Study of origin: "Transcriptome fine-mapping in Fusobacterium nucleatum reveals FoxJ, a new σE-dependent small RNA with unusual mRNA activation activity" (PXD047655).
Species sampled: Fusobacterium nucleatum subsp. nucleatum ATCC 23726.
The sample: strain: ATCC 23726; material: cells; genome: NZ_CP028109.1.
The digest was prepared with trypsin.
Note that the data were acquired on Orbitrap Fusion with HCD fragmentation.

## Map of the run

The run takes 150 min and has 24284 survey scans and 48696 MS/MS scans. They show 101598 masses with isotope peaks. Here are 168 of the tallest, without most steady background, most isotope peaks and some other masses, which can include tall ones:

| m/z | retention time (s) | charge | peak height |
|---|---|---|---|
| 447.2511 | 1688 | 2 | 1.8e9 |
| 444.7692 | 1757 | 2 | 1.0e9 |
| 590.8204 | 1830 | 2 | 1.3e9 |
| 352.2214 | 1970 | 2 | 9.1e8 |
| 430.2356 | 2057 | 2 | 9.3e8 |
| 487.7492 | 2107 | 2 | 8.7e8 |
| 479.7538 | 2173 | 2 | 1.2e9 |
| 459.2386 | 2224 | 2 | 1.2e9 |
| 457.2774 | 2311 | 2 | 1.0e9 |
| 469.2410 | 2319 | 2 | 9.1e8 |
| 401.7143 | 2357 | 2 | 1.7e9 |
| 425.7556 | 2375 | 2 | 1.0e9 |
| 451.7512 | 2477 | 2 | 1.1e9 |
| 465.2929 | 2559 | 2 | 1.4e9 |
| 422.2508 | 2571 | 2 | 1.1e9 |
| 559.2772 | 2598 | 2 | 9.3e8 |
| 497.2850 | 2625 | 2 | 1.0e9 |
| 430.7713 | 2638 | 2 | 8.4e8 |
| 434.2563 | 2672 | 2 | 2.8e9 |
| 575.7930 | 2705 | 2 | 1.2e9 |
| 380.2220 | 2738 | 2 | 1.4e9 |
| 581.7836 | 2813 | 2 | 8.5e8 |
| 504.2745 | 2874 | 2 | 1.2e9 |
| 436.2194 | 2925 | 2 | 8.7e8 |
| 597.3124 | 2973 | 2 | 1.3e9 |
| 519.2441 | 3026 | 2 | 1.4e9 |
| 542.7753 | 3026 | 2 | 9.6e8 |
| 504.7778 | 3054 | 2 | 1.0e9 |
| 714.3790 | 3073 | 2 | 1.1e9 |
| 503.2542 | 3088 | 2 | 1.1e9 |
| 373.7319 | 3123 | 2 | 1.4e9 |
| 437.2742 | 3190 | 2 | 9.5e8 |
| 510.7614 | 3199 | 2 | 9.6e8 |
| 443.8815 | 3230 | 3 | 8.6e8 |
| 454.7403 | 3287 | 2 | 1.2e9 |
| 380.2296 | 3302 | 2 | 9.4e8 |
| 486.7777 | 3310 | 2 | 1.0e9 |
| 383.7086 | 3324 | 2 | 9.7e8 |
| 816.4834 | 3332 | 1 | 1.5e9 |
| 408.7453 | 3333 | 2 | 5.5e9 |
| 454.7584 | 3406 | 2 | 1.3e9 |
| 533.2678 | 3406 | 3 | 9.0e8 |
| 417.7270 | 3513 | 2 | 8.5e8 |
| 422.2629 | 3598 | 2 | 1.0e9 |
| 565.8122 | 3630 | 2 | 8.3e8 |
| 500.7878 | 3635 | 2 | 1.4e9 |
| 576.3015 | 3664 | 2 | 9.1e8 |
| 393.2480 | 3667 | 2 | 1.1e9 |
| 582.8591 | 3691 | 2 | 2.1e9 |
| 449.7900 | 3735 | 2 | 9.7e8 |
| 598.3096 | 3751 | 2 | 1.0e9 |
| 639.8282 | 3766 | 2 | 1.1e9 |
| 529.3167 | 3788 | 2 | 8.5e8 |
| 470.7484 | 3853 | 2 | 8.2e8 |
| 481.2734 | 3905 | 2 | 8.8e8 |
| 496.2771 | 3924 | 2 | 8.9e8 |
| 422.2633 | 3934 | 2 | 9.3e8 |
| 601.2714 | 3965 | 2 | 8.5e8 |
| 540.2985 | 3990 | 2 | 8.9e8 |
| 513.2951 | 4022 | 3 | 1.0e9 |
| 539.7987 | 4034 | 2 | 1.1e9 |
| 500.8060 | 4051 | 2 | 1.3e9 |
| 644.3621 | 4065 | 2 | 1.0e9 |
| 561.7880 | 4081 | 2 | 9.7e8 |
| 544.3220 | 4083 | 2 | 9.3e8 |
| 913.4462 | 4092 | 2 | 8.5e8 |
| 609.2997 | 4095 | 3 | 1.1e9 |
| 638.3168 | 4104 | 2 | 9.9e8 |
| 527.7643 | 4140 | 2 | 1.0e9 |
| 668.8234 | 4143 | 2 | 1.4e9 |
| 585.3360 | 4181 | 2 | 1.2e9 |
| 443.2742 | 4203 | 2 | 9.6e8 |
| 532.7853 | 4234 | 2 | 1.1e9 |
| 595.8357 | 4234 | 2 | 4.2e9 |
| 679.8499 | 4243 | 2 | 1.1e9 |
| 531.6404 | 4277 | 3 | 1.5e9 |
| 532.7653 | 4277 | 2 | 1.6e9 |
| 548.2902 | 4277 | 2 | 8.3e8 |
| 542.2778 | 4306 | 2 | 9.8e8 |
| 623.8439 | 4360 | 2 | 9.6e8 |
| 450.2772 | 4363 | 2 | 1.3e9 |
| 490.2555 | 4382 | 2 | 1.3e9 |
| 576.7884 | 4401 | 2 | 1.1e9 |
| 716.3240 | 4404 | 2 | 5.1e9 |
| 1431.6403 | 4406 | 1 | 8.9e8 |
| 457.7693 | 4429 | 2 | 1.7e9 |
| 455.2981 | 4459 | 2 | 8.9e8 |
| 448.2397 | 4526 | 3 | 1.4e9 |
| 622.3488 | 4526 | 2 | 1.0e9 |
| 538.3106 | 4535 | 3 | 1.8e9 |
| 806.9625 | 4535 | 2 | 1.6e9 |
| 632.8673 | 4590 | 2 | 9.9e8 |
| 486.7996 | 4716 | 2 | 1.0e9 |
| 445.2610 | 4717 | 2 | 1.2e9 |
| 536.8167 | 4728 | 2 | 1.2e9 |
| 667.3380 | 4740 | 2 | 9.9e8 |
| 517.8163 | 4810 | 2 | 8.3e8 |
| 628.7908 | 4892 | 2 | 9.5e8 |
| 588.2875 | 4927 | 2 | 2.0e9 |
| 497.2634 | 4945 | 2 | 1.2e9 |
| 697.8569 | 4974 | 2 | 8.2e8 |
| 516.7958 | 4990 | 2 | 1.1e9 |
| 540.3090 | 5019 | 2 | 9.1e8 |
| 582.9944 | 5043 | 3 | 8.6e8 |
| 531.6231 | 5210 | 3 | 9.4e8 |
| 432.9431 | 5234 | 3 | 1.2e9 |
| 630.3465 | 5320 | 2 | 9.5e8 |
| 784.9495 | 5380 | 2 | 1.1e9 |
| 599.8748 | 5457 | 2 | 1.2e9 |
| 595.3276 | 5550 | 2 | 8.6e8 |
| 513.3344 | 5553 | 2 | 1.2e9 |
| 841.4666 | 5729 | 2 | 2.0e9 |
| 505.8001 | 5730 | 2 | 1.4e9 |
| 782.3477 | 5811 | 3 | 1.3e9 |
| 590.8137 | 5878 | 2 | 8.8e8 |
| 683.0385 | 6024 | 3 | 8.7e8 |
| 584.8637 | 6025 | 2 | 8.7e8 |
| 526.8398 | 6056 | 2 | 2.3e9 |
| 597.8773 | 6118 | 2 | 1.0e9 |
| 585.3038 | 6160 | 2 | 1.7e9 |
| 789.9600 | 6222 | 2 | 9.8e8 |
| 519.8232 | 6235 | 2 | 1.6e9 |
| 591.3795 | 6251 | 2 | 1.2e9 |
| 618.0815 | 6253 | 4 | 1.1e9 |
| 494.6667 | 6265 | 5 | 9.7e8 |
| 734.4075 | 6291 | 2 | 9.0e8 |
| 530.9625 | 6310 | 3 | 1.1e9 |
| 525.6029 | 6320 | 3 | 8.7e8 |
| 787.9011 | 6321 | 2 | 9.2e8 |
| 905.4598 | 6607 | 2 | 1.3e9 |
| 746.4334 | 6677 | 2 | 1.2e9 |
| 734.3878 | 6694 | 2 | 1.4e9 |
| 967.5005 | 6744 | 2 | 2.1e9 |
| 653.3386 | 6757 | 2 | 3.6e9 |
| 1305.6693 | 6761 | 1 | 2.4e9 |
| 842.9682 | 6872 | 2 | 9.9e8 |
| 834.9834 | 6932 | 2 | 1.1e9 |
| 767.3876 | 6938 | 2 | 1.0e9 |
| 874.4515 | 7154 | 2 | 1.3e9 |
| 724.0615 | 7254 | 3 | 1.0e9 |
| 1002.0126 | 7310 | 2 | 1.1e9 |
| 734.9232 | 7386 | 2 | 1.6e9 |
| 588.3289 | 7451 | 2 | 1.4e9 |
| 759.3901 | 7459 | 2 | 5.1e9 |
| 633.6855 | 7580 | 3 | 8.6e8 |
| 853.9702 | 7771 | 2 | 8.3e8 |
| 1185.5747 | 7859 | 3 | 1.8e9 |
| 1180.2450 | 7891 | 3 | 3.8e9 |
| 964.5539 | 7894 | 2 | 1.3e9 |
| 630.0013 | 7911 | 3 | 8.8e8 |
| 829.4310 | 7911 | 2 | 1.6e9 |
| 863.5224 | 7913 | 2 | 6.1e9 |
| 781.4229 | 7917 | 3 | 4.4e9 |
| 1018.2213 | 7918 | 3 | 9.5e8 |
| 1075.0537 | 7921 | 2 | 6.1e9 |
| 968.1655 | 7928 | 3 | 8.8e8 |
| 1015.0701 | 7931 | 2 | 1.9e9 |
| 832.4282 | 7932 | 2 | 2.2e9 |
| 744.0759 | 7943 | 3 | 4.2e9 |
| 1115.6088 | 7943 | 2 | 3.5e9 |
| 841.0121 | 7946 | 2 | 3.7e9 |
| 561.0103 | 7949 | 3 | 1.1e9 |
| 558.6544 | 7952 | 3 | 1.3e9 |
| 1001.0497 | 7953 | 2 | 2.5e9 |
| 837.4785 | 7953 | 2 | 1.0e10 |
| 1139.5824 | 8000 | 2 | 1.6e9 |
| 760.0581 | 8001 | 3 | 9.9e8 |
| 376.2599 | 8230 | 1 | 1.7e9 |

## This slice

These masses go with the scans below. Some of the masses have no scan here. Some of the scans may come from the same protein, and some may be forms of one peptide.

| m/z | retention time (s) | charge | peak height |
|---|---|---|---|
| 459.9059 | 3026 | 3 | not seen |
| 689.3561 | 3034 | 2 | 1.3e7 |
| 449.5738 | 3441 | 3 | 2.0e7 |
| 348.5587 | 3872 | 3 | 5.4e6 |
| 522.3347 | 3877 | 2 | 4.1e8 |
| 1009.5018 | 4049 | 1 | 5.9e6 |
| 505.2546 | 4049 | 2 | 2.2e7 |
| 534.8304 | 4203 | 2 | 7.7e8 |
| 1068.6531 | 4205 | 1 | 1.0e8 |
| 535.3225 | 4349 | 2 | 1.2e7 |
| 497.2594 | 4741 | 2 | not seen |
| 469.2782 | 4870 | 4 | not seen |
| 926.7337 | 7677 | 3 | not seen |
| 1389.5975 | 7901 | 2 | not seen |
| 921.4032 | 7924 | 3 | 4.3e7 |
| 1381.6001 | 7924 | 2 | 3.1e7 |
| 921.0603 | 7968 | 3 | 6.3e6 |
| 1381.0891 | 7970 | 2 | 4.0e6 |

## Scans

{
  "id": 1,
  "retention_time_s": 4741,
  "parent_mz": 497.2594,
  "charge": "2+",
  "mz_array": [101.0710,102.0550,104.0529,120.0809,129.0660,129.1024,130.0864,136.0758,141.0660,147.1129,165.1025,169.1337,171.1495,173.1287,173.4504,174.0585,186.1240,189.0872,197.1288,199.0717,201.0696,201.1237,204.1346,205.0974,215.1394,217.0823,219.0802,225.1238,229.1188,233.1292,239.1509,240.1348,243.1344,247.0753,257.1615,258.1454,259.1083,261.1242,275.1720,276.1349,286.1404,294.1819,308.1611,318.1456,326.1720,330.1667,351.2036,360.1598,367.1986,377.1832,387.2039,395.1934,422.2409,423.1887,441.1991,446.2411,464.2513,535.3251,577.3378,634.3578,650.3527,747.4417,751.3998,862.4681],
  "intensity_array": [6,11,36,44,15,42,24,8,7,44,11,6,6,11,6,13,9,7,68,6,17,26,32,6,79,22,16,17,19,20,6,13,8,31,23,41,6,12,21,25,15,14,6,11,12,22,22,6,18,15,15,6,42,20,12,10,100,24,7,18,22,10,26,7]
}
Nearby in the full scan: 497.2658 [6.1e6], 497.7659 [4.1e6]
Best hit: MDLGLPYGK
Confidence in the match: almost certain
Other contenders: none close
Source protein: Acyl-CoA dehydrogenase, C-terminal domain protein (acdA, D5REL3)
Peak annotations: 104.0529 [immonium M] | 129.1024 [y1-H2O] | 130.0864 [y1-NH3] | 136.0758 [immonium Y] | 147.1129 [y1] | 186.1240 [y2-H2O] | 204.1346 [y2] | 219.0802 [a2] | 247.0753 [b2] | 286.1404 [DLG internal] | 318.1456 [PYG internal] | 360.1598 [b3] | 367.1986 [y3] | 446.2411 [y4-H2O] | 464.2513 [y4] | 577.3378 [y5] | 634.3578 [y6] | 747.4417 [y7] | 862.4681 [y8]
Looks chimeric with: ELTDIFQK (2+, m/z 497.27): 243.1344 [b2] | 275.1720 [y2] | 422.2409 [y3] | 535.3251 [y4] | 650.3527 [y5] | 751.3998 [y6]

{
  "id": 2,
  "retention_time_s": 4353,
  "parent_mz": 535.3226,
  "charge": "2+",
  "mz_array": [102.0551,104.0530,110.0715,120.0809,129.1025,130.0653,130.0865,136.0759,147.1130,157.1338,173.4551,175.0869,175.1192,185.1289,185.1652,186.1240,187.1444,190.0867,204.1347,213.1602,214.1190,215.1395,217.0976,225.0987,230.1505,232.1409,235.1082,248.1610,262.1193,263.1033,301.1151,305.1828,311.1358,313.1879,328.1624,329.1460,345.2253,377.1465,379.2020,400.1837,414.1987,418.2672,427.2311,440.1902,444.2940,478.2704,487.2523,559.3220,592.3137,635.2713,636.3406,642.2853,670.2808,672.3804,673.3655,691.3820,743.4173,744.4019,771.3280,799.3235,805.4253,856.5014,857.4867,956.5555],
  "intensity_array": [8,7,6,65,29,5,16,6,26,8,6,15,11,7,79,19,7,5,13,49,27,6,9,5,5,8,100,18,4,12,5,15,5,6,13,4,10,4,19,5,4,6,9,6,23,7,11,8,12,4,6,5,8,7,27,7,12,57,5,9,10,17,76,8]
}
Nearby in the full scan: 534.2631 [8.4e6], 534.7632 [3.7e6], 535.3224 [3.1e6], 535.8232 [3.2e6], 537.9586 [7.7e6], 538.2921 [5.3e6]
Best hit: IVIANN(deam)VIGR
Confidence in the match: highly likely
Other contenders: none close
Source protein: Acyl-CoA dehydrogenase, C-terminal domain protein (acdA, D5REL3)
Peak annotations: 175.1192 [y1] | 185.1652 [a2] | 213.1602 [b2] | 232.1409 [y2] | 301.1151 [ANN(deam) internal] | 329.1460 [NN(deam)V internal] | 345.2253 [y3] | 400.1837 [ANN(deam)V internal] | 414.1987 [IANN(deam) internal] | 444.2940 [y4] | 559.3220 [y5] | 673.3655 [y6] | 744.4019 [y7] | 857.4867 [y8] | 956.5555 [y9]

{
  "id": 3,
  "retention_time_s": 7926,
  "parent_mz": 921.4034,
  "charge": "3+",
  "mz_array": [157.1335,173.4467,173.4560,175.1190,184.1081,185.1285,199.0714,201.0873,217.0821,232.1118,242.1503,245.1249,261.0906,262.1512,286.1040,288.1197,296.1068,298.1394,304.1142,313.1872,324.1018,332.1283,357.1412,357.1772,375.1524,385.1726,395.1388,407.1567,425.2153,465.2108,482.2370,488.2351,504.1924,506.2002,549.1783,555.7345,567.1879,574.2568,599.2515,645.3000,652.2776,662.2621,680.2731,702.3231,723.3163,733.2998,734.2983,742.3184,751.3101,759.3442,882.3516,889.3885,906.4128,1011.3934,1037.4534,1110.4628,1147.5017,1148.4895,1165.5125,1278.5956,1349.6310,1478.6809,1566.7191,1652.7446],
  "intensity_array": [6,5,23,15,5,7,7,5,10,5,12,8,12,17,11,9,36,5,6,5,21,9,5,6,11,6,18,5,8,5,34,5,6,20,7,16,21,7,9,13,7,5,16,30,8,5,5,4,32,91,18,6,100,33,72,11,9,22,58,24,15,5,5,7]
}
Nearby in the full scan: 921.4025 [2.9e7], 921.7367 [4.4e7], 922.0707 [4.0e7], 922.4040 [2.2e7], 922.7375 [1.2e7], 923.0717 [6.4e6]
Best hit: C(cam)YAGDIAMEVSSEAIQMFGGYGYSR
Confidence in the match: almost certain
Other contenders: none close
Source protein: Acyl-CoA dehydrogenase, C-terminal domain protein (acdA, D5REL3)
Peak annotations: 157.1335 [IA-CO internal] | 175.1190 [y1] | 185.1285 [IA internal] | 199.0714 [SE-H2O internal] | 201.0873 [EA internal] | 217.0821 [SE internal] | 242.1503 [IQ internal] | 245.1249 [y2-NH3] | 261.0906 [ME internal] | 262.1512 [y2] | 286.1040 [SSE-H2O internal] | 288.1197 [SEA internal] | 296.1068 [a2] | 304.1142 [SSE internal] | 313.1872 [AIQ internal] | 324.1018 [b2] | 332.1283 [AME internal] | 357.1772 [AGDI internal] | 375.1524 [SSEA internal] | 395.1388 [b3] | 407.1567 [YAGD internal] | 425.2153 [y3] | 465.2108 [y4-NH3] | 482.2370 [y4] | 549.1783 [b5-H2O] | 567.1879 [b5] | 574.2568 [y10-H2O++] | 645.3000 [y5] | 652.2776 [a6] | 662.2621 [b6-H2O] | 680.2731 [b6] | 702.3231 [y6] | 723.3163 [a7] | 733.2998 [b7-H2O] | 742.3184 [y7-NH3] | 751.3101 [b7] | 759.3442 [y7] | 882.3516 [b8] | 889.3885 [y8-NH3] | 906.4128 [y8] | 1011.3934 [b9] | 1037.4534 [y9] | 1110.4628 [b10] | 1147.5017 [y10-H2O] | 1148.4895 [y10-NH3] | 1165.5125 [y10] | 1278.5956 [y11] | 1349.6310 [y12] | 1478.6809 [y13] | 1652.7446 [y15]

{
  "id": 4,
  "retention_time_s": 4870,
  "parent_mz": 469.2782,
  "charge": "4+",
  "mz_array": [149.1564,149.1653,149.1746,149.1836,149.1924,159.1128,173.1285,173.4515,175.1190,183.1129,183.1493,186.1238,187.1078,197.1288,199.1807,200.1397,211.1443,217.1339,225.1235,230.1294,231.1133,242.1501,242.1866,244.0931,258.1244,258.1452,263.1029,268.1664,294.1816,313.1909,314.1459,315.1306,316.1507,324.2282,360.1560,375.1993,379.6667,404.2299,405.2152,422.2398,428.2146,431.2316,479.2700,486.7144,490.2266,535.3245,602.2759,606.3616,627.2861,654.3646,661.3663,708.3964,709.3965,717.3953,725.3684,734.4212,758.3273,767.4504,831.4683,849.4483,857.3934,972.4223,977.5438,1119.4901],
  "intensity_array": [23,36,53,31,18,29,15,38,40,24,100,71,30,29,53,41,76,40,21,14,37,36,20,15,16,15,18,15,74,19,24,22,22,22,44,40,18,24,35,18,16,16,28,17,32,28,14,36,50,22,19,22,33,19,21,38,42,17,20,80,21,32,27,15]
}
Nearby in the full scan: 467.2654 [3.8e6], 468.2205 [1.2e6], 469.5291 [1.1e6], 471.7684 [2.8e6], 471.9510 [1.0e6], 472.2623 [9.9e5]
Best hit: IQFGKPIIKN(deam)QALQFK
Confidence in the match: almost certain
Other contenders: none close
Source protein: Acyl-CoA dehydrogenase, C-terminal domain protein (acdA, D5REL3)
Peak annotations: 225.1235 [b2-NH3] | 242.1501 [b2] | 268.1664 [y4++] | 294.1816 [y2] | 315.1306 [N(deam)QA internal] | 324.2282 [PII internal] | 404.2299 [y3-H2O] | 405.2152 [y3-NH3] | 422.2398 [y3] | 428.2146 [N(deam)QAL internal] | 535.3245 [y4] | 606.3616 [y5] | 654.3646 [b6-NH3] | 717.3953 [y6-NH3] | 734.4212 [y6] | 767.4504 [b7-NH3] | 849.4483 [y7] | 977.5438 [y8]

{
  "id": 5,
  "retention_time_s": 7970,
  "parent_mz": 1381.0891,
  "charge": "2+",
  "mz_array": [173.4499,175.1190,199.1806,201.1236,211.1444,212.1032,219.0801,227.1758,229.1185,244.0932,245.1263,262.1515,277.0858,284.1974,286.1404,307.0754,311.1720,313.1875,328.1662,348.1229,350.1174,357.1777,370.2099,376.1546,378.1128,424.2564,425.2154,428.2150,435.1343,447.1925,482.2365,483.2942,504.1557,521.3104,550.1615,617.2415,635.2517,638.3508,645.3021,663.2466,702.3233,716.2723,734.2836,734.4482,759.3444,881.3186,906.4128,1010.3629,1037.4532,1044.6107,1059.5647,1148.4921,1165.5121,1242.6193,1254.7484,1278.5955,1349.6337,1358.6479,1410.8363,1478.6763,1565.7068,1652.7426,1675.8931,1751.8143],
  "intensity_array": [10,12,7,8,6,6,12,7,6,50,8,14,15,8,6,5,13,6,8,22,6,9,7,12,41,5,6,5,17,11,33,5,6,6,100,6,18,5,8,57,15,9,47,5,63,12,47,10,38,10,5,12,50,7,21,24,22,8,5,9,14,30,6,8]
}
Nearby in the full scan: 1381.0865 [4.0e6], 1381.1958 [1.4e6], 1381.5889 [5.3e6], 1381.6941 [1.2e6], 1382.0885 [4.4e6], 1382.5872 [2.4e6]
Compared with scan 3, this peptide measures about 1.02 Da lighter. The peaks in common include that scan's y7, y8, y9, y10, y11, y12, y13 and y15. Moved by the same mass: scan 3's b8 to 881.3186, b9 to 1010.3629.
Best hit: C(pyrocam)YAGDIAM(ox)EVSSEAIQMFGGYGYSR
Confidence in the match: more likely than not
Other contenders: none close
Source protein: Acyl-CoA dehydrogenase, C-terminal domain protein (acdA, D5REL3), if the peptide is right
Peak annotations: 175.1190 [y1] | 201.1236 [DI-CO internal] | 219.0801 [AM(ox) internal] | 229.1185 [DI internal] | 244.0932 [AGD internal] | 245.1263 [y2-NH3] | 262.1515 [y2] | 277.0858 [M(ox)E internal] | 286.1404 [GDI internal] | 307.0754 [b2] | 313.1875 [AIQ internal] | 348.1229 [AM(ox)E internal] | 350.1174 [a3] | 357.1777 [AGDI internal] | 376.1546 [M(ox)EV internal] | 378.1128 [b3] | 425.2154 [y3] | 435.1343 [b4] | 447.1925 [DIAM(ox) internal] | 482.2365 [y4] | 550.1615 [b5] | 635.2517 [a6] | 645.3021 [y5] | 663.2466 [b6] | 702.3233 [y6] | 716.2723 [b7-H2O] | 734.2836 [b7] | 759.3444 [y7] | 881.3186 [b8] | 906.4128 [y8] | 1010.3629 [b9] | 1037.4532 [y9] | 1148.4921 [y10-NH3] | 1165.5121 [y10] | 1278.5955 [y11] | 1349.6337 [y12] | 1478.6763 [y13] | 1565.7068 [y14] | 1652.7426 [y15] | 1751.8143 [y16]

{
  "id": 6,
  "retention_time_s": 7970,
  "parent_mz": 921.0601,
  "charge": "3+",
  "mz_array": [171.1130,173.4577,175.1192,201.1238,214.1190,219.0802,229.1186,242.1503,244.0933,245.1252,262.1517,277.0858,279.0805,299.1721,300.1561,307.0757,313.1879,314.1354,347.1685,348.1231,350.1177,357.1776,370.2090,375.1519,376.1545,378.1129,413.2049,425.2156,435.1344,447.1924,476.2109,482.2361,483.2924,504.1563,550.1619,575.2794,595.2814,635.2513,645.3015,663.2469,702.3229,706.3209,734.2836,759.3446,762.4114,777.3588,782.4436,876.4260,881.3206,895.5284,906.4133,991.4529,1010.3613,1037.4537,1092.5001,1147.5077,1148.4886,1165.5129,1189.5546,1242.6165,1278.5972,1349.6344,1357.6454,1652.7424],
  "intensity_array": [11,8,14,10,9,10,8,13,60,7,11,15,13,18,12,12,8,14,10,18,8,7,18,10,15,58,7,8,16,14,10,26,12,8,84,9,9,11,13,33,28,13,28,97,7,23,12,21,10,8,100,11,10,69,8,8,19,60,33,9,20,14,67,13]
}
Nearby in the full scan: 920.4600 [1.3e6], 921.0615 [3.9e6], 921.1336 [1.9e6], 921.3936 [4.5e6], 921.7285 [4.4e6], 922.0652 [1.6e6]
Against scan 3, the neutral mass is about 1.03 Da lighter. Recurring here: that scan's y6, y7, y8, y9, y10, y11, y12 and y15. Moved by the same mass: that scan's b8 to 881.3206, b9 to 1010.3613.
Best hit: C(pyrocam)YAGDIAM(ox)EVSSEAIQMFGGYGYSR
Confidence in the match: more likely than not
Other contenders: none close
Source protein: Acyl-CoA dehydrogenase, C-terminal domain protein (acdA, D5REL3), if the peptide is right
Peak annotations: 175.1192 [y1] | 201.1238 [DI-CO internal] | 219.0802 [AM(ox) internal] | 229.1186 [DI internal] | 242.1503 [IQ internal] | 244.0933 [AGD internal] | 245.1252 [y2-NH3] | 262.1517 [y2] | 277.0858 [M(ox)E internal] | 279.0805 [a2] | 300.1561 [DIA internal] | 307.0757 [b2] | 313.1879 [AIQ internal] | 348.1231 [AM(ox)E internal] | 350.1177 [a3] | 357.1776 [AGDI internal] | 375.1519 [SSEA internal] | 376.1545 [M(ox)EV internal] | 378.1129 [b3] | 425.2156 [y3] | 435.1344 [b4] | 447.1924 [DIAM(ox) internal] | 482.2361 [y4] | 550.1619 [b5] | 635.2513 [a6] | 645.3015 [y5] | 663.2469 [b6] | 702.3229 [y6] | 734.2836 [b7] | 759.3446 [y7] | 881.3206 [b8] | 906.4133 [y8] | 1010.3613 [b9] | 1037.4537 [y9] | 1147.5077 [y10-H2O] | 1148.4886 [y10-NH3] | 1165.5129 [y10] | 1278.5972 [y11] | 1349.6344 [y12] | 1652.7424 [y15]

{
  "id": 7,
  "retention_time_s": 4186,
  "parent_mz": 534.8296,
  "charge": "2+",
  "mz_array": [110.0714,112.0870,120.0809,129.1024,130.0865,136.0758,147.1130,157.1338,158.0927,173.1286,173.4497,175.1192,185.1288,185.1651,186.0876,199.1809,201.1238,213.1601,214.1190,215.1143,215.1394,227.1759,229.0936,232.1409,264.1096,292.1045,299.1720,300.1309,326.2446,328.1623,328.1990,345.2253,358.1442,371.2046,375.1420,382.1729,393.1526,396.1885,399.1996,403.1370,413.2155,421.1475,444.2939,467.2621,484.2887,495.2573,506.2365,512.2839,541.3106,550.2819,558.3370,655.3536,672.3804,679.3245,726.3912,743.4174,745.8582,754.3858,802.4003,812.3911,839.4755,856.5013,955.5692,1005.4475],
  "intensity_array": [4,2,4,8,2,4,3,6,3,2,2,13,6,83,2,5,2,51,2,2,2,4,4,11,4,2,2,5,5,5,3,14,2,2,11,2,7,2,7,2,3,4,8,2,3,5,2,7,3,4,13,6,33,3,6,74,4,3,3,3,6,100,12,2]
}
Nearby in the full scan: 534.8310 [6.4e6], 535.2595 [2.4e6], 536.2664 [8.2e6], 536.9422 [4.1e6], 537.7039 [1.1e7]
Against scan 2, this peptide measures about 0.99 Da lighter. Recurring here: that scan's b2, y1, y2, y3 and y4. Moved by the same mass: scan 2's y5 to 558.3370, y6 to 672.3804, y7 to 743.4174, y8 to 856.5013, y9 to 955.5692.
Best hit: IVIANNVIGR
Confidence in the match: almost certain
Other contenders: none close
Source protein: Acyl-CoA dehydrogenase, C-terminal domain protein (acdA, D5REL3)
Peak annotations: 112.0870 [immonium R-NH3] | 157.1338 [IA-CO internal] | 158.0927 [y1-NH3] | 175.1192 [y1] | 185.1288 [IA internal] | 185.1651 [a2] | 186.0876 [AN internal] | 213.1601 [b2] | 214.1190 [NV internal] | 215.1143 [y2-NH3] | 229.0936 [NN internal] | 232.1409 [y2] | 299.1720 [IAN internal] | 300.1309 [ANN internal] | 326.2446 [b3] | 328.1623 [NNV internal] | 328.1990 [y3-NH3] | 345.2253 [y3] | 399.1996 [ANNV internal] | 413.2155 [IANN internal] | 444.2939 [y4] | 541.3106 [y5-NH3] | 558.3370 [y5] | 655.3536 [y6-NH3] | 672.3804 [y6] | 726.3912 [y7-NH3] | 743.4174 [y7] | 839.4755 [y8-NH3] | 856.5013 [y8] | 955.5692 [y9]

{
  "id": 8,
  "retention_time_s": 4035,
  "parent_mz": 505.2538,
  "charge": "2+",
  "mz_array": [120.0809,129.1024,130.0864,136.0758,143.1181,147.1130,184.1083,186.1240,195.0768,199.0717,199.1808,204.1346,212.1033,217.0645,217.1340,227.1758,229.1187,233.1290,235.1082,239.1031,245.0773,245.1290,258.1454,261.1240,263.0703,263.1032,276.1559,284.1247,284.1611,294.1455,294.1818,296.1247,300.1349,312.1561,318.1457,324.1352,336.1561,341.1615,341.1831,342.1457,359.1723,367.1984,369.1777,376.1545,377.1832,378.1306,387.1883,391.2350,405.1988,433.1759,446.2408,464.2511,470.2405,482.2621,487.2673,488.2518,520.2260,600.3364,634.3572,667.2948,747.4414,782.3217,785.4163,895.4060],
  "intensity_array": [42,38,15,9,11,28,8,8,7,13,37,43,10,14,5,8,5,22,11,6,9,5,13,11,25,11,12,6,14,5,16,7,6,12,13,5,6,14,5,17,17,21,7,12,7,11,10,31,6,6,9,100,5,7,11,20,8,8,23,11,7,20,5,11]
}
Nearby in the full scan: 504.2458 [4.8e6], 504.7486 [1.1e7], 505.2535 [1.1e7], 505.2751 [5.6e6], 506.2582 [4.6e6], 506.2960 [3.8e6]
Against scan 1, this peptide measures about 15.99 Da heavier. The peaks in common include that scan's y1, y2, y3, y4, y6 and y7. Moved by the same mass: that scan's b2 to 263.0703, b3 to 376.1545.
Best hit: M(ox)DLGLPYGK
Confidence in the match: almost certain
Other contenders: none close
Source protein: Acyl-CoA dehydrogenase, C-terminal domain protein (acdA, D5REL3)
Peak annotations: 129.1024 [y1-H2O] | 130.0864 [y1-NH3] | 136.0758 [immonium Y] | 147.1130 [y1] | 186.1240 [y2-H2O] | 199.0717 [b2-CH4SO] | 204.1346 [y2] | 263.0703 [b2] | 312.1561 [b3-CH4SO] | 318.1457 [PYG internal] | 367.1984 [y3] | 369.1777 [b4-CH4SO] | 376.1545 [b3] | 433.1759 [b4] | 446.2408 [y4-H2O] | 464.2511 [y4] | 482.2621 [b5-CH4SO] | 634.3572 [y6] | 747.4414 [y7]
Looks chimeric with: ILDFDEEK (2+, m/z 504.75): 227.1758 [b2] | 276.1559 [y2] | 405.1988 [y3] | 520.2260 [y4] | 667.2948 [y5] | 782.3217 [y6] | 895.4060 [y7]

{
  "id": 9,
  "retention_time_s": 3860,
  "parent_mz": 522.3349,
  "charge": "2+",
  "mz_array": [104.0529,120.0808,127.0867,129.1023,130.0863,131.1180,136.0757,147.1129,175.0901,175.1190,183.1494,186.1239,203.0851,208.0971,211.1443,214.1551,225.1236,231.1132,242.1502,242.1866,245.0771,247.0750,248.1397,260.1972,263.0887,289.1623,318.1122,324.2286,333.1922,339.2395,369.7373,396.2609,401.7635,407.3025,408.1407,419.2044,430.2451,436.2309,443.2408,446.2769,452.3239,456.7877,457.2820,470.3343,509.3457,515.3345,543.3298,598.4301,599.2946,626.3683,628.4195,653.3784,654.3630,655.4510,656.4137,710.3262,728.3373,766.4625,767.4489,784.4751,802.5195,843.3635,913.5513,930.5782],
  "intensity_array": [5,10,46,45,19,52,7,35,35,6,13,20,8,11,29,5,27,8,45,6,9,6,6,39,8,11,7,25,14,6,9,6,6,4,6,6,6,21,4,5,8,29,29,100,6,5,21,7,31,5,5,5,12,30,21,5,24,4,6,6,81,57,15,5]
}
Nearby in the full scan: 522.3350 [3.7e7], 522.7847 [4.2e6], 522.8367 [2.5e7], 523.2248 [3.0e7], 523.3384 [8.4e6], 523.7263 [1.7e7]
Best hit: IQFGKPIIK
Confidence in the match: almost certain
Other contenders: none close
Source protein: Acyl-CoA dehydrogenase, C-terminal domain protein (acdA, D5REL3)
Peak annotations: 120.0808 [immonium F] | 129.1023 [y1-H2O] | 130.0863 [y1-NH3] | 147.1129 [y1] | 183.1494 [PI-CO internal] | 186.1239 [GK internal] | 211.1443 [PI internal] | 214.1551 [a2] | 225.1236 [b2-NH3] | 242.1502 [b2] | 242.1866 [y2-H2O] | 260.1972 [y2] | 324.2286 [PII internal] | 333.1922 [FGK internal] | 339.2395 [KPI internal] | 396.2609 [GKPI internal] | 401.7635 [y7++] | 430.2451 [FGKP internal] | 452.3239 [y4-H2O] | 457.2820 [y8-NH3++] | 470.3343 [y4] | 598.4301 [y5] | 653.3784 [b6-H2O] | 654.3630 [b6-NH3] | 655.4510 [y6] | 766.4625 [b7-H2O] | 767.4489 [b7-NH3] | 784.4751 [b7] | 802.5195 [y7] | 913.5513 [y8-NH3] | 930.5782 [y8]

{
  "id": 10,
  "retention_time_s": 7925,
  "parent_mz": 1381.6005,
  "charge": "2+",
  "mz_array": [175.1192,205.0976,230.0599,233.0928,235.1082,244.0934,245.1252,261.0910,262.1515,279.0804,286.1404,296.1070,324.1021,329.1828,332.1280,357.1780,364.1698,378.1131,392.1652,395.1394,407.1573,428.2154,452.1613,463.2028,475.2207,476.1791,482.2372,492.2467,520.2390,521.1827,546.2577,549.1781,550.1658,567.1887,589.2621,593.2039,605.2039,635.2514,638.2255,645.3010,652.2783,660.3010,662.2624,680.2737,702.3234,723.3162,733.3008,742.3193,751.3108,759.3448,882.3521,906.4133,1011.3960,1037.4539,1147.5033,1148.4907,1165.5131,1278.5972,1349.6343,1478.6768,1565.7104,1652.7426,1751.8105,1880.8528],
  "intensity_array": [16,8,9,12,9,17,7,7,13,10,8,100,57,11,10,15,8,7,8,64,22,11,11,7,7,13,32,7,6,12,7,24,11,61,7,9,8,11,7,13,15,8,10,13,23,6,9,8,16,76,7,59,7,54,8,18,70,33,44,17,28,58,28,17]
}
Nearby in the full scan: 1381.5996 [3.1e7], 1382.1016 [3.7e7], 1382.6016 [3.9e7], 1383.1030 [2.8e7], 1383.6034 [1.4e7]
The same neutral mass as scan 3, at another charge and at about the same time. Recurring here: that scan's y7, y8, y9, y10, y11, y12, y13 and y15.
Best hit: C(cam)YAGDIAMEVSSEAIQMFGGYGYSR
Confidence in the match: almost certain
Other contenders: none close
Source protein: Acyl-CoA dehydrogenase, C-terminal domain protein (acdA, D5REL3)
Peak annotations: 175.1192 [y1] | 205.0976 [FG internal] | 235.1082 [YA internal] | 244.0934 [AGD internal] | 245.1252 [y2-NH3] | 261.0910 [ME internal] | 262.1515 [y2] | 286.1404 [GDI internal] | 296.1070 [a2] | 324.1021 [b2] | 332.1280 [AME internal] | 357.1780 [AGDI internal] | 395.1394 [b3] | 407.1573 [YAGD internal] | 452.1613 [b4] | 482.2372 [y4] | 549.1781 [b5-H2O] | 567.1887 [b5] | 645.3010 [y5] | 652.2783 [a6] | 662.2624 [b6-H2O] | 680.2737 [b6] | 702.3234 [y6] | 723.3162 [a7] | 733.3008 [b7-H2O] | 742.3193 [y7-NH3] | 751.3108 [b7] | 759.3448 [y7] | 882.3521 [b8] | 906.4133 [y8] | 1011.3960 [b9] | 1037.4539 [y9] | 1147.5033 [y10-H2O] | 1148.4907 [y10-NH3] | 1165.5131 [y10] | 1278.5972 [y11] | 1349.6343 [y12] | 1478.6768 [y13] | 1565.7104 [y14] | 1652.7426 [y15] | 1751.8105 [y16] | 1880.8528 [y17]

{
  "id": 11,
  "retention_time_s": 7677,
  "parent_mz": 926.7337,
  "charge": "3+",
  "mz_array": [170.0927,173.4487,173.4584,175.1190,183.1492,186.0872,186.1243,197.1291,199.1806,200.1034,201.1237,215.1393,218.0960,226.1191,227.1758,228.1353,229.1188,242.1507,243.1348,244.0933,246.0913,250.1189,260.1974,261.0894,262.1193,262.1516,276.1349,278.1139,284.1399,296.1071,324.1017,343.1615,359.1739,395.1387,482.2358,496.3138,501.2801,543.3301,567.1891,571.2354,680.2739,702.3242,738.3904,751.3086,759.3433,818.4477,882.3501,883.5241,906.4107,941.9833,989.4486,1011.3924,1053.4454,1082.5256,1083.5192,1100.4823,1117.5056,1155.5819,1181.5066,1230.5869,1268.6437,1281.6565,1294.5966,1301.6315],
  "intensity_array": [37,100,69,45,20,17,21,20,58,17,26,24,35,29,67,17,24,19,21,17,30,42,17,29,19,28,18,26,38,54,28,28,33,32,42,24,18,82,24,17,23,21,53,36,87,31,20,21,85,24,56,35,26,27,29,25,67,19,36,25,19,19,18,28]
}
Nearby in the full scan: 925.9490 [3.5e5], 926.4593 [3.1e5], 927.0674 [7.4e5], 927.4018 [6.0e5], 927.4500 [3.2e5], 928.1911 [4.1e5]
Relative to scan 3, the neutral mass is about 15.99 Da heavier. Recurring here: that scan's b8, b9, y1, y2, y4, y6, y7 and y8. Moved by the same mass: scan 3's y9 to 1053.4454, y10 to 1181.5066, y11 to 1294.5966.
Best hit: C(cam)YAGDIAMEVSSEAIQM(ox)FGGYGYSR
Confidence in the match: almost certain
Other contenders: none close
Source protein: Acyl-CoA dehydrogenase, C-terminal domain protein (acdA, D5REL3)
Peak annotations: 175.1190 [y1] | 244.0933 [AGD internal] | 262.1193 [FGG internal] | 262.1516 [y2] | 278.1139 [GGY internal] | 296.1071 [a2] | 324.1017 [b2] | 395.1387 [b3] | 482.2358 [y4] | 567.1891 [b5] | 680.2739 [b6] | 702.3242 [y6] | 751.3086 [b7] | 759.3433 [y7] | 882.3501 [b8] | 906.4107 [y8] | 989.4486 [y9-CH4SO] | 1011.3924 [b9] | 1053.4454 [y9] | 1117.5056 [y10-CH4SO] | 1181.5066 [y10] | 1230.5869 [y11-CH4SO] | 1294.5966 [y11] | 1301.6315 [y12-CH4SO]

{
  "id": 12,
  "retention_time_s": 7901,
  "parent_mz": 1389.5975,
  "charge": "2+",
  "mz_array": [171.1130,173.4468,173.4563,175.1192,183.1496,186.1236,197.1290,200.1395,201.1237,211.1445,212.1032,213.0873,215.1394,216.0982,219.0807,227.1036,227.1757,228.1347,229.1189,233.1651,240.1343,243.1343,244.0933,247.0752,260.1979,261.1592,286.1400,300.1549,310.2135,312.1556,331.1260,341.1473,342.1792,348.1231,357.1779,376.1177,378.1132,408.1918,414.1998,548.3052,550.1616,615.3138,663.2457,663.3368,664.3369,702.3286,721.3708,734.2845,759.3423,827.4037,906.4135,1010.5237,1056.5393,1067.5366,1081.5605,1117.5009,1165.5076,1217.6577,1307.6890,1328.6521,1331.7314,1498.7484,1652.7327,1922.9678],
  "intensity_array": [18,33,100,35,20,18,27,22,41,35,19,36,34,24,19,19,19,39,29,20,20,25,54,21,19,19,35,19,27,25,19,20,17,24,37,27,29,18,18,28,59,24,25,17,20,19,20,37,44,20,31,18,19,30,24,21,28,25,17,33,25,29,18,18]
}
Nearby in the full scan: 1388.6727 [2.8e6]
Same neutral mass as scan 11, at another charge, but 4 min later. A modification may sit on another residue here, which would move the fragments between the two sites. Shared peaks include scan 11's y1, y6, y7 and y8.
Best hit: C(cam)YAGDIAM(ox)EVSSEAIQMFGGYGYSR
Confidence in the match: highly likely
Other contenders: none close
Source protein: Acyl-CoA dehydrogenase, C-terminal domain protein (acdA, D5REL3)
Peak annotations: 175.1192 [y1] | 408.1918 [y3-NH3] | 702.3286 [y6] | 759.3423 [y7] | 906.4135 [y8] | 1165.5076 [y10] | 1652.7327 [y15]

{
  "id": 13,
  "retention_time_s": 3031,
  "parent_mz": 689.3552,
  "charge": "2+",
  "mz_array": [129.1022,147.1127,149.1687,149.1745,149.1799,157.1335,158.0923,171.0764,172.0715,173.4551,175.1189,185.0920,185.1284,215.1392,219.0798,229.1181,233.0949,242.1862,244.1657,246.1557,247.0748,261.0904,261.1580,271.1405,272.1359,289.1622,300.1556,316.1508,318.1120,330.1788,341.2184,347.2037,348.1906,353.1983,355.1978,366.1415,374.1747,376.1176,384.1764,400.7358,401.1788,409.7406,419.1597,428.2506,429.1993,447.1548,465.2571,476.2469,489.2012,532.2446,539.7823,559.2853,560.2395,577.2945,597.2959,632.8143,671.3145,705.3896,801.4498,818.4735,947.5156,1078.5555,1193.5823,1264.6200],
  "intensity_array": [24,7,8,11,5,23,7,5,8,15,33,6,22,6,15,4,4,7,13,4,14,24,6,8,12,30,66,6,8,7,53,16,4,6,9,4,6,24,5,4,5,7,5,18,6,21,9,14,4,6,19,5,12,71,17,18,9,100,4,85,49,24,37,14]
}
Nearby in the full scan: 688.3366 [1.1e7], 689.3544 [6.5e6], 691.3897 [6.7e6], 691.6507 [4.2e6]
Best hit: IADMEIKTETAR
Confidence in the match: almost certain
Other contenders: none close
Source protein: Acyl-CoA dehydrogenase, C-terminal domain protein (acdA, D5REL3)
Peak annotations: 157.1335 [a2] | 158.0923 [y1-NH3] | 175.1189 [y1] | 185.1284 [b2] | 219.0798 [DM-CO internal] | 233.0949 [ME-CO internal] | 242.1862 [IK internal] | 246.1557 [y2] | 247.0748 [DM internal] | 261.0904 [ME internal] | 300.1556 [b3] | 318.1120 [ADM internal] | 330.1788 [y3-NH3] | 347.2037 [y3] | 353.1983 [y6++] | 374.1747 [MEI internal] | 376.1176 [DME internal] | 400.7358 [y7-H2O++] | 409.7406 [y7++] | 447.1548 [ADME internal] | 465.2571 [y8-H2O++] | 476.2469 [y4] | 489.2012 [DMEI internal] | 532.2446 [a5] | 539.7823 [y9++] | 559.2853 [y5-H2O] | 560.2395 [b5] | 577.2945 [y5] | 597.2959 [y10++] | 632.8143 [y11++] | 705.3896 [y6] | 801.4498 [y7-NH3] | 818.4735 [y7] | 947.5156 [y8] | 1078.5555 [y9] | 1193.5823 [y10] | 1264.6200 [y11]

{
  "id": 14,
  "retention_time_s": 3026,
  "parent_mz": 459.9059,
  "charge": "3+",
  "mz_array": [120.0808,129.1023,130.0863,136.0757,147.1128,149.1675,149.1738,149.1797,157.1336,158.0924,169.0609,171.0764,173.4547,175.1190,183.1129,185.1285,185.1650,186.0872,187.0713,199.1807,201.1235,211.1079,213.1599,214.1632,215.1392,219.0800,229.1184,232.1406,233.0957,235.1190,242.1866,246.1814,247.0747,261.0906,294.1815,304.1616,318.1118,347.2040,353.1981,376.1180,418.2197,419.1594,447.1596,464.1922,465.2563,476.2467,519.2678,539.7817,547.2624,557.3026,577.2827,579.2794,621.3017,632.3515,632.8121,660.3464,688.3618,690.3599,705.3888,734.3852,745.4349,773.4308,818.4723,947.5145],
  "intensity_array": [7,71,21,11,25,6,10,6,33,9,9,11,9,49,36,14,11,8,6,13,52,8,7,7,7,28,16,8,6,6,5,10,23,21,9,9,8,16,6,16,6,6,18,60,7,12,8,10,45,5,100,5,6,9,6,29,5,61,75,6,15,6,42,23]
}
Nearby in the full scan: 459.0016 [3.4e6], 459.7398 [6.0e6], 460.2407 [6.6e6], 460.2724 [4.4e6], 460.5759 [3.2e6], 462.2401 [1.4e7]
The same neutral mass as scan 13, in a different charge state and at about the same time. Recurring here: that scan's y3, y4, y6, y6++, y7, y8, y9++ and y11++.
Best hit: IADMEIKTETAR
Confidence in the match: almost certain
Other contenders: none close
Source protein: Acyl-CoA dehydrogenase, C-terminal domain protein (acdA, D5REL3)
Peak annotations: 157.1336 [a2] | 158.0924 [y1-NH3] | 175.1190 [y1] | 185.1285 [b2] | 318.1118 [ADM internal] | 347.2040 [y3] | 353.1981 [y6++] | 376.1180 [DME internal] | 465.2563 [y8-H2O++] | 476.2467 [y4] | 539.7817 [y9++] | 632.8121 [y11++] | 688.3618 [y6-NH3] | 705.3888 [y6] | 818.4723 [y7] | 947.5145 [y8]

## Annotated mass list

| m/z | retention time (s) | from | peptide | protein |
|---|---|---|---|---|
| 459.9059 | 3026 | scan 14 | IADMEIKTETAR | acdA |
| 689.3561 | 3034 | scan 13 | IADMEIKTETAR | acdA |
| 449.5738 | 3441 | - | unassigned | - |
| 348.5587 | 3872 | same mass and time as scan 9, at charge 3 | IQFGKPIIK | acdA |
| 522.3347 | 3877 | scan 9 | IQFGKPIIK | acdA |
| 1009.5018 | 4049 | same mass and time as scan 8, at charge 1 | M(ox)DLGLPYGK | acdA |
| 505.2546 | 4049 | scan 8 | M(ox)DLGLPYGK | acdA |
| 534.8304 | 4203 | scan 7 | IVIANNVIGR | acdA |
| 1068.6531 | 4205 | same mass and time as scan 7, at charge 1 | IVIANNVIGR | acdA |
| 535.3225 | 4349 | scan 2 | IVIANN(deam)VIGR | acdA |
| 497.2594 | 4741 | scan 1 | MDLGLPYGK | acdA |
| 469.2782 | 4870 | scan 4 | IQFGKPIIKN(deam)QALQFK | acdA |
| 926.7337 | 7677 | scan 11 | C(cam)YAGDIAMEVSSEAIQM(ox)FGGYGYSR | acdA |
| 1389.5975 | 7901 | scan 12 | C(cam)YAGDIAM(ox)EVSSEAIQMFGGYGYSR | acdA |
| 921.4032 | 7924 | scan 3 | C(cam)YAGDIAMEVSSEAIQMFGGYGYSR | acdA |
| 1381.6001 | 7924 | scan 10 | C(cam)YAGDIAMEVSSEAIQMFGGYGYSR | acdA |
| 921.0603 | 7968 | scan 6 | C(pyrocam)YAGDIAM(ox)EVSSEAIQMFGGYGYSR (uncertain) | acdA, if the peptide is right |
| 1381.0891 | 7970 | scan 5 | C(pyrocam)YAGDIAM(ox)EVSSEAIQMFGGYGYSR (uncertain) | acdA, if the peptide is right |

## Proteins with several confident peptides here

- Scans 1, 2, 3, 4, 7, 8, 9, 10, 11, 12, 13 and 14: 6 peptides of Acyl-CoA dehydrogenase, C-terminal domain protein (acdA, D5REL3). These scans cover residues 267-294, 304-312, 319-343 and 369-378 of its 378 residues. Scans 5 and 6 may belong here too.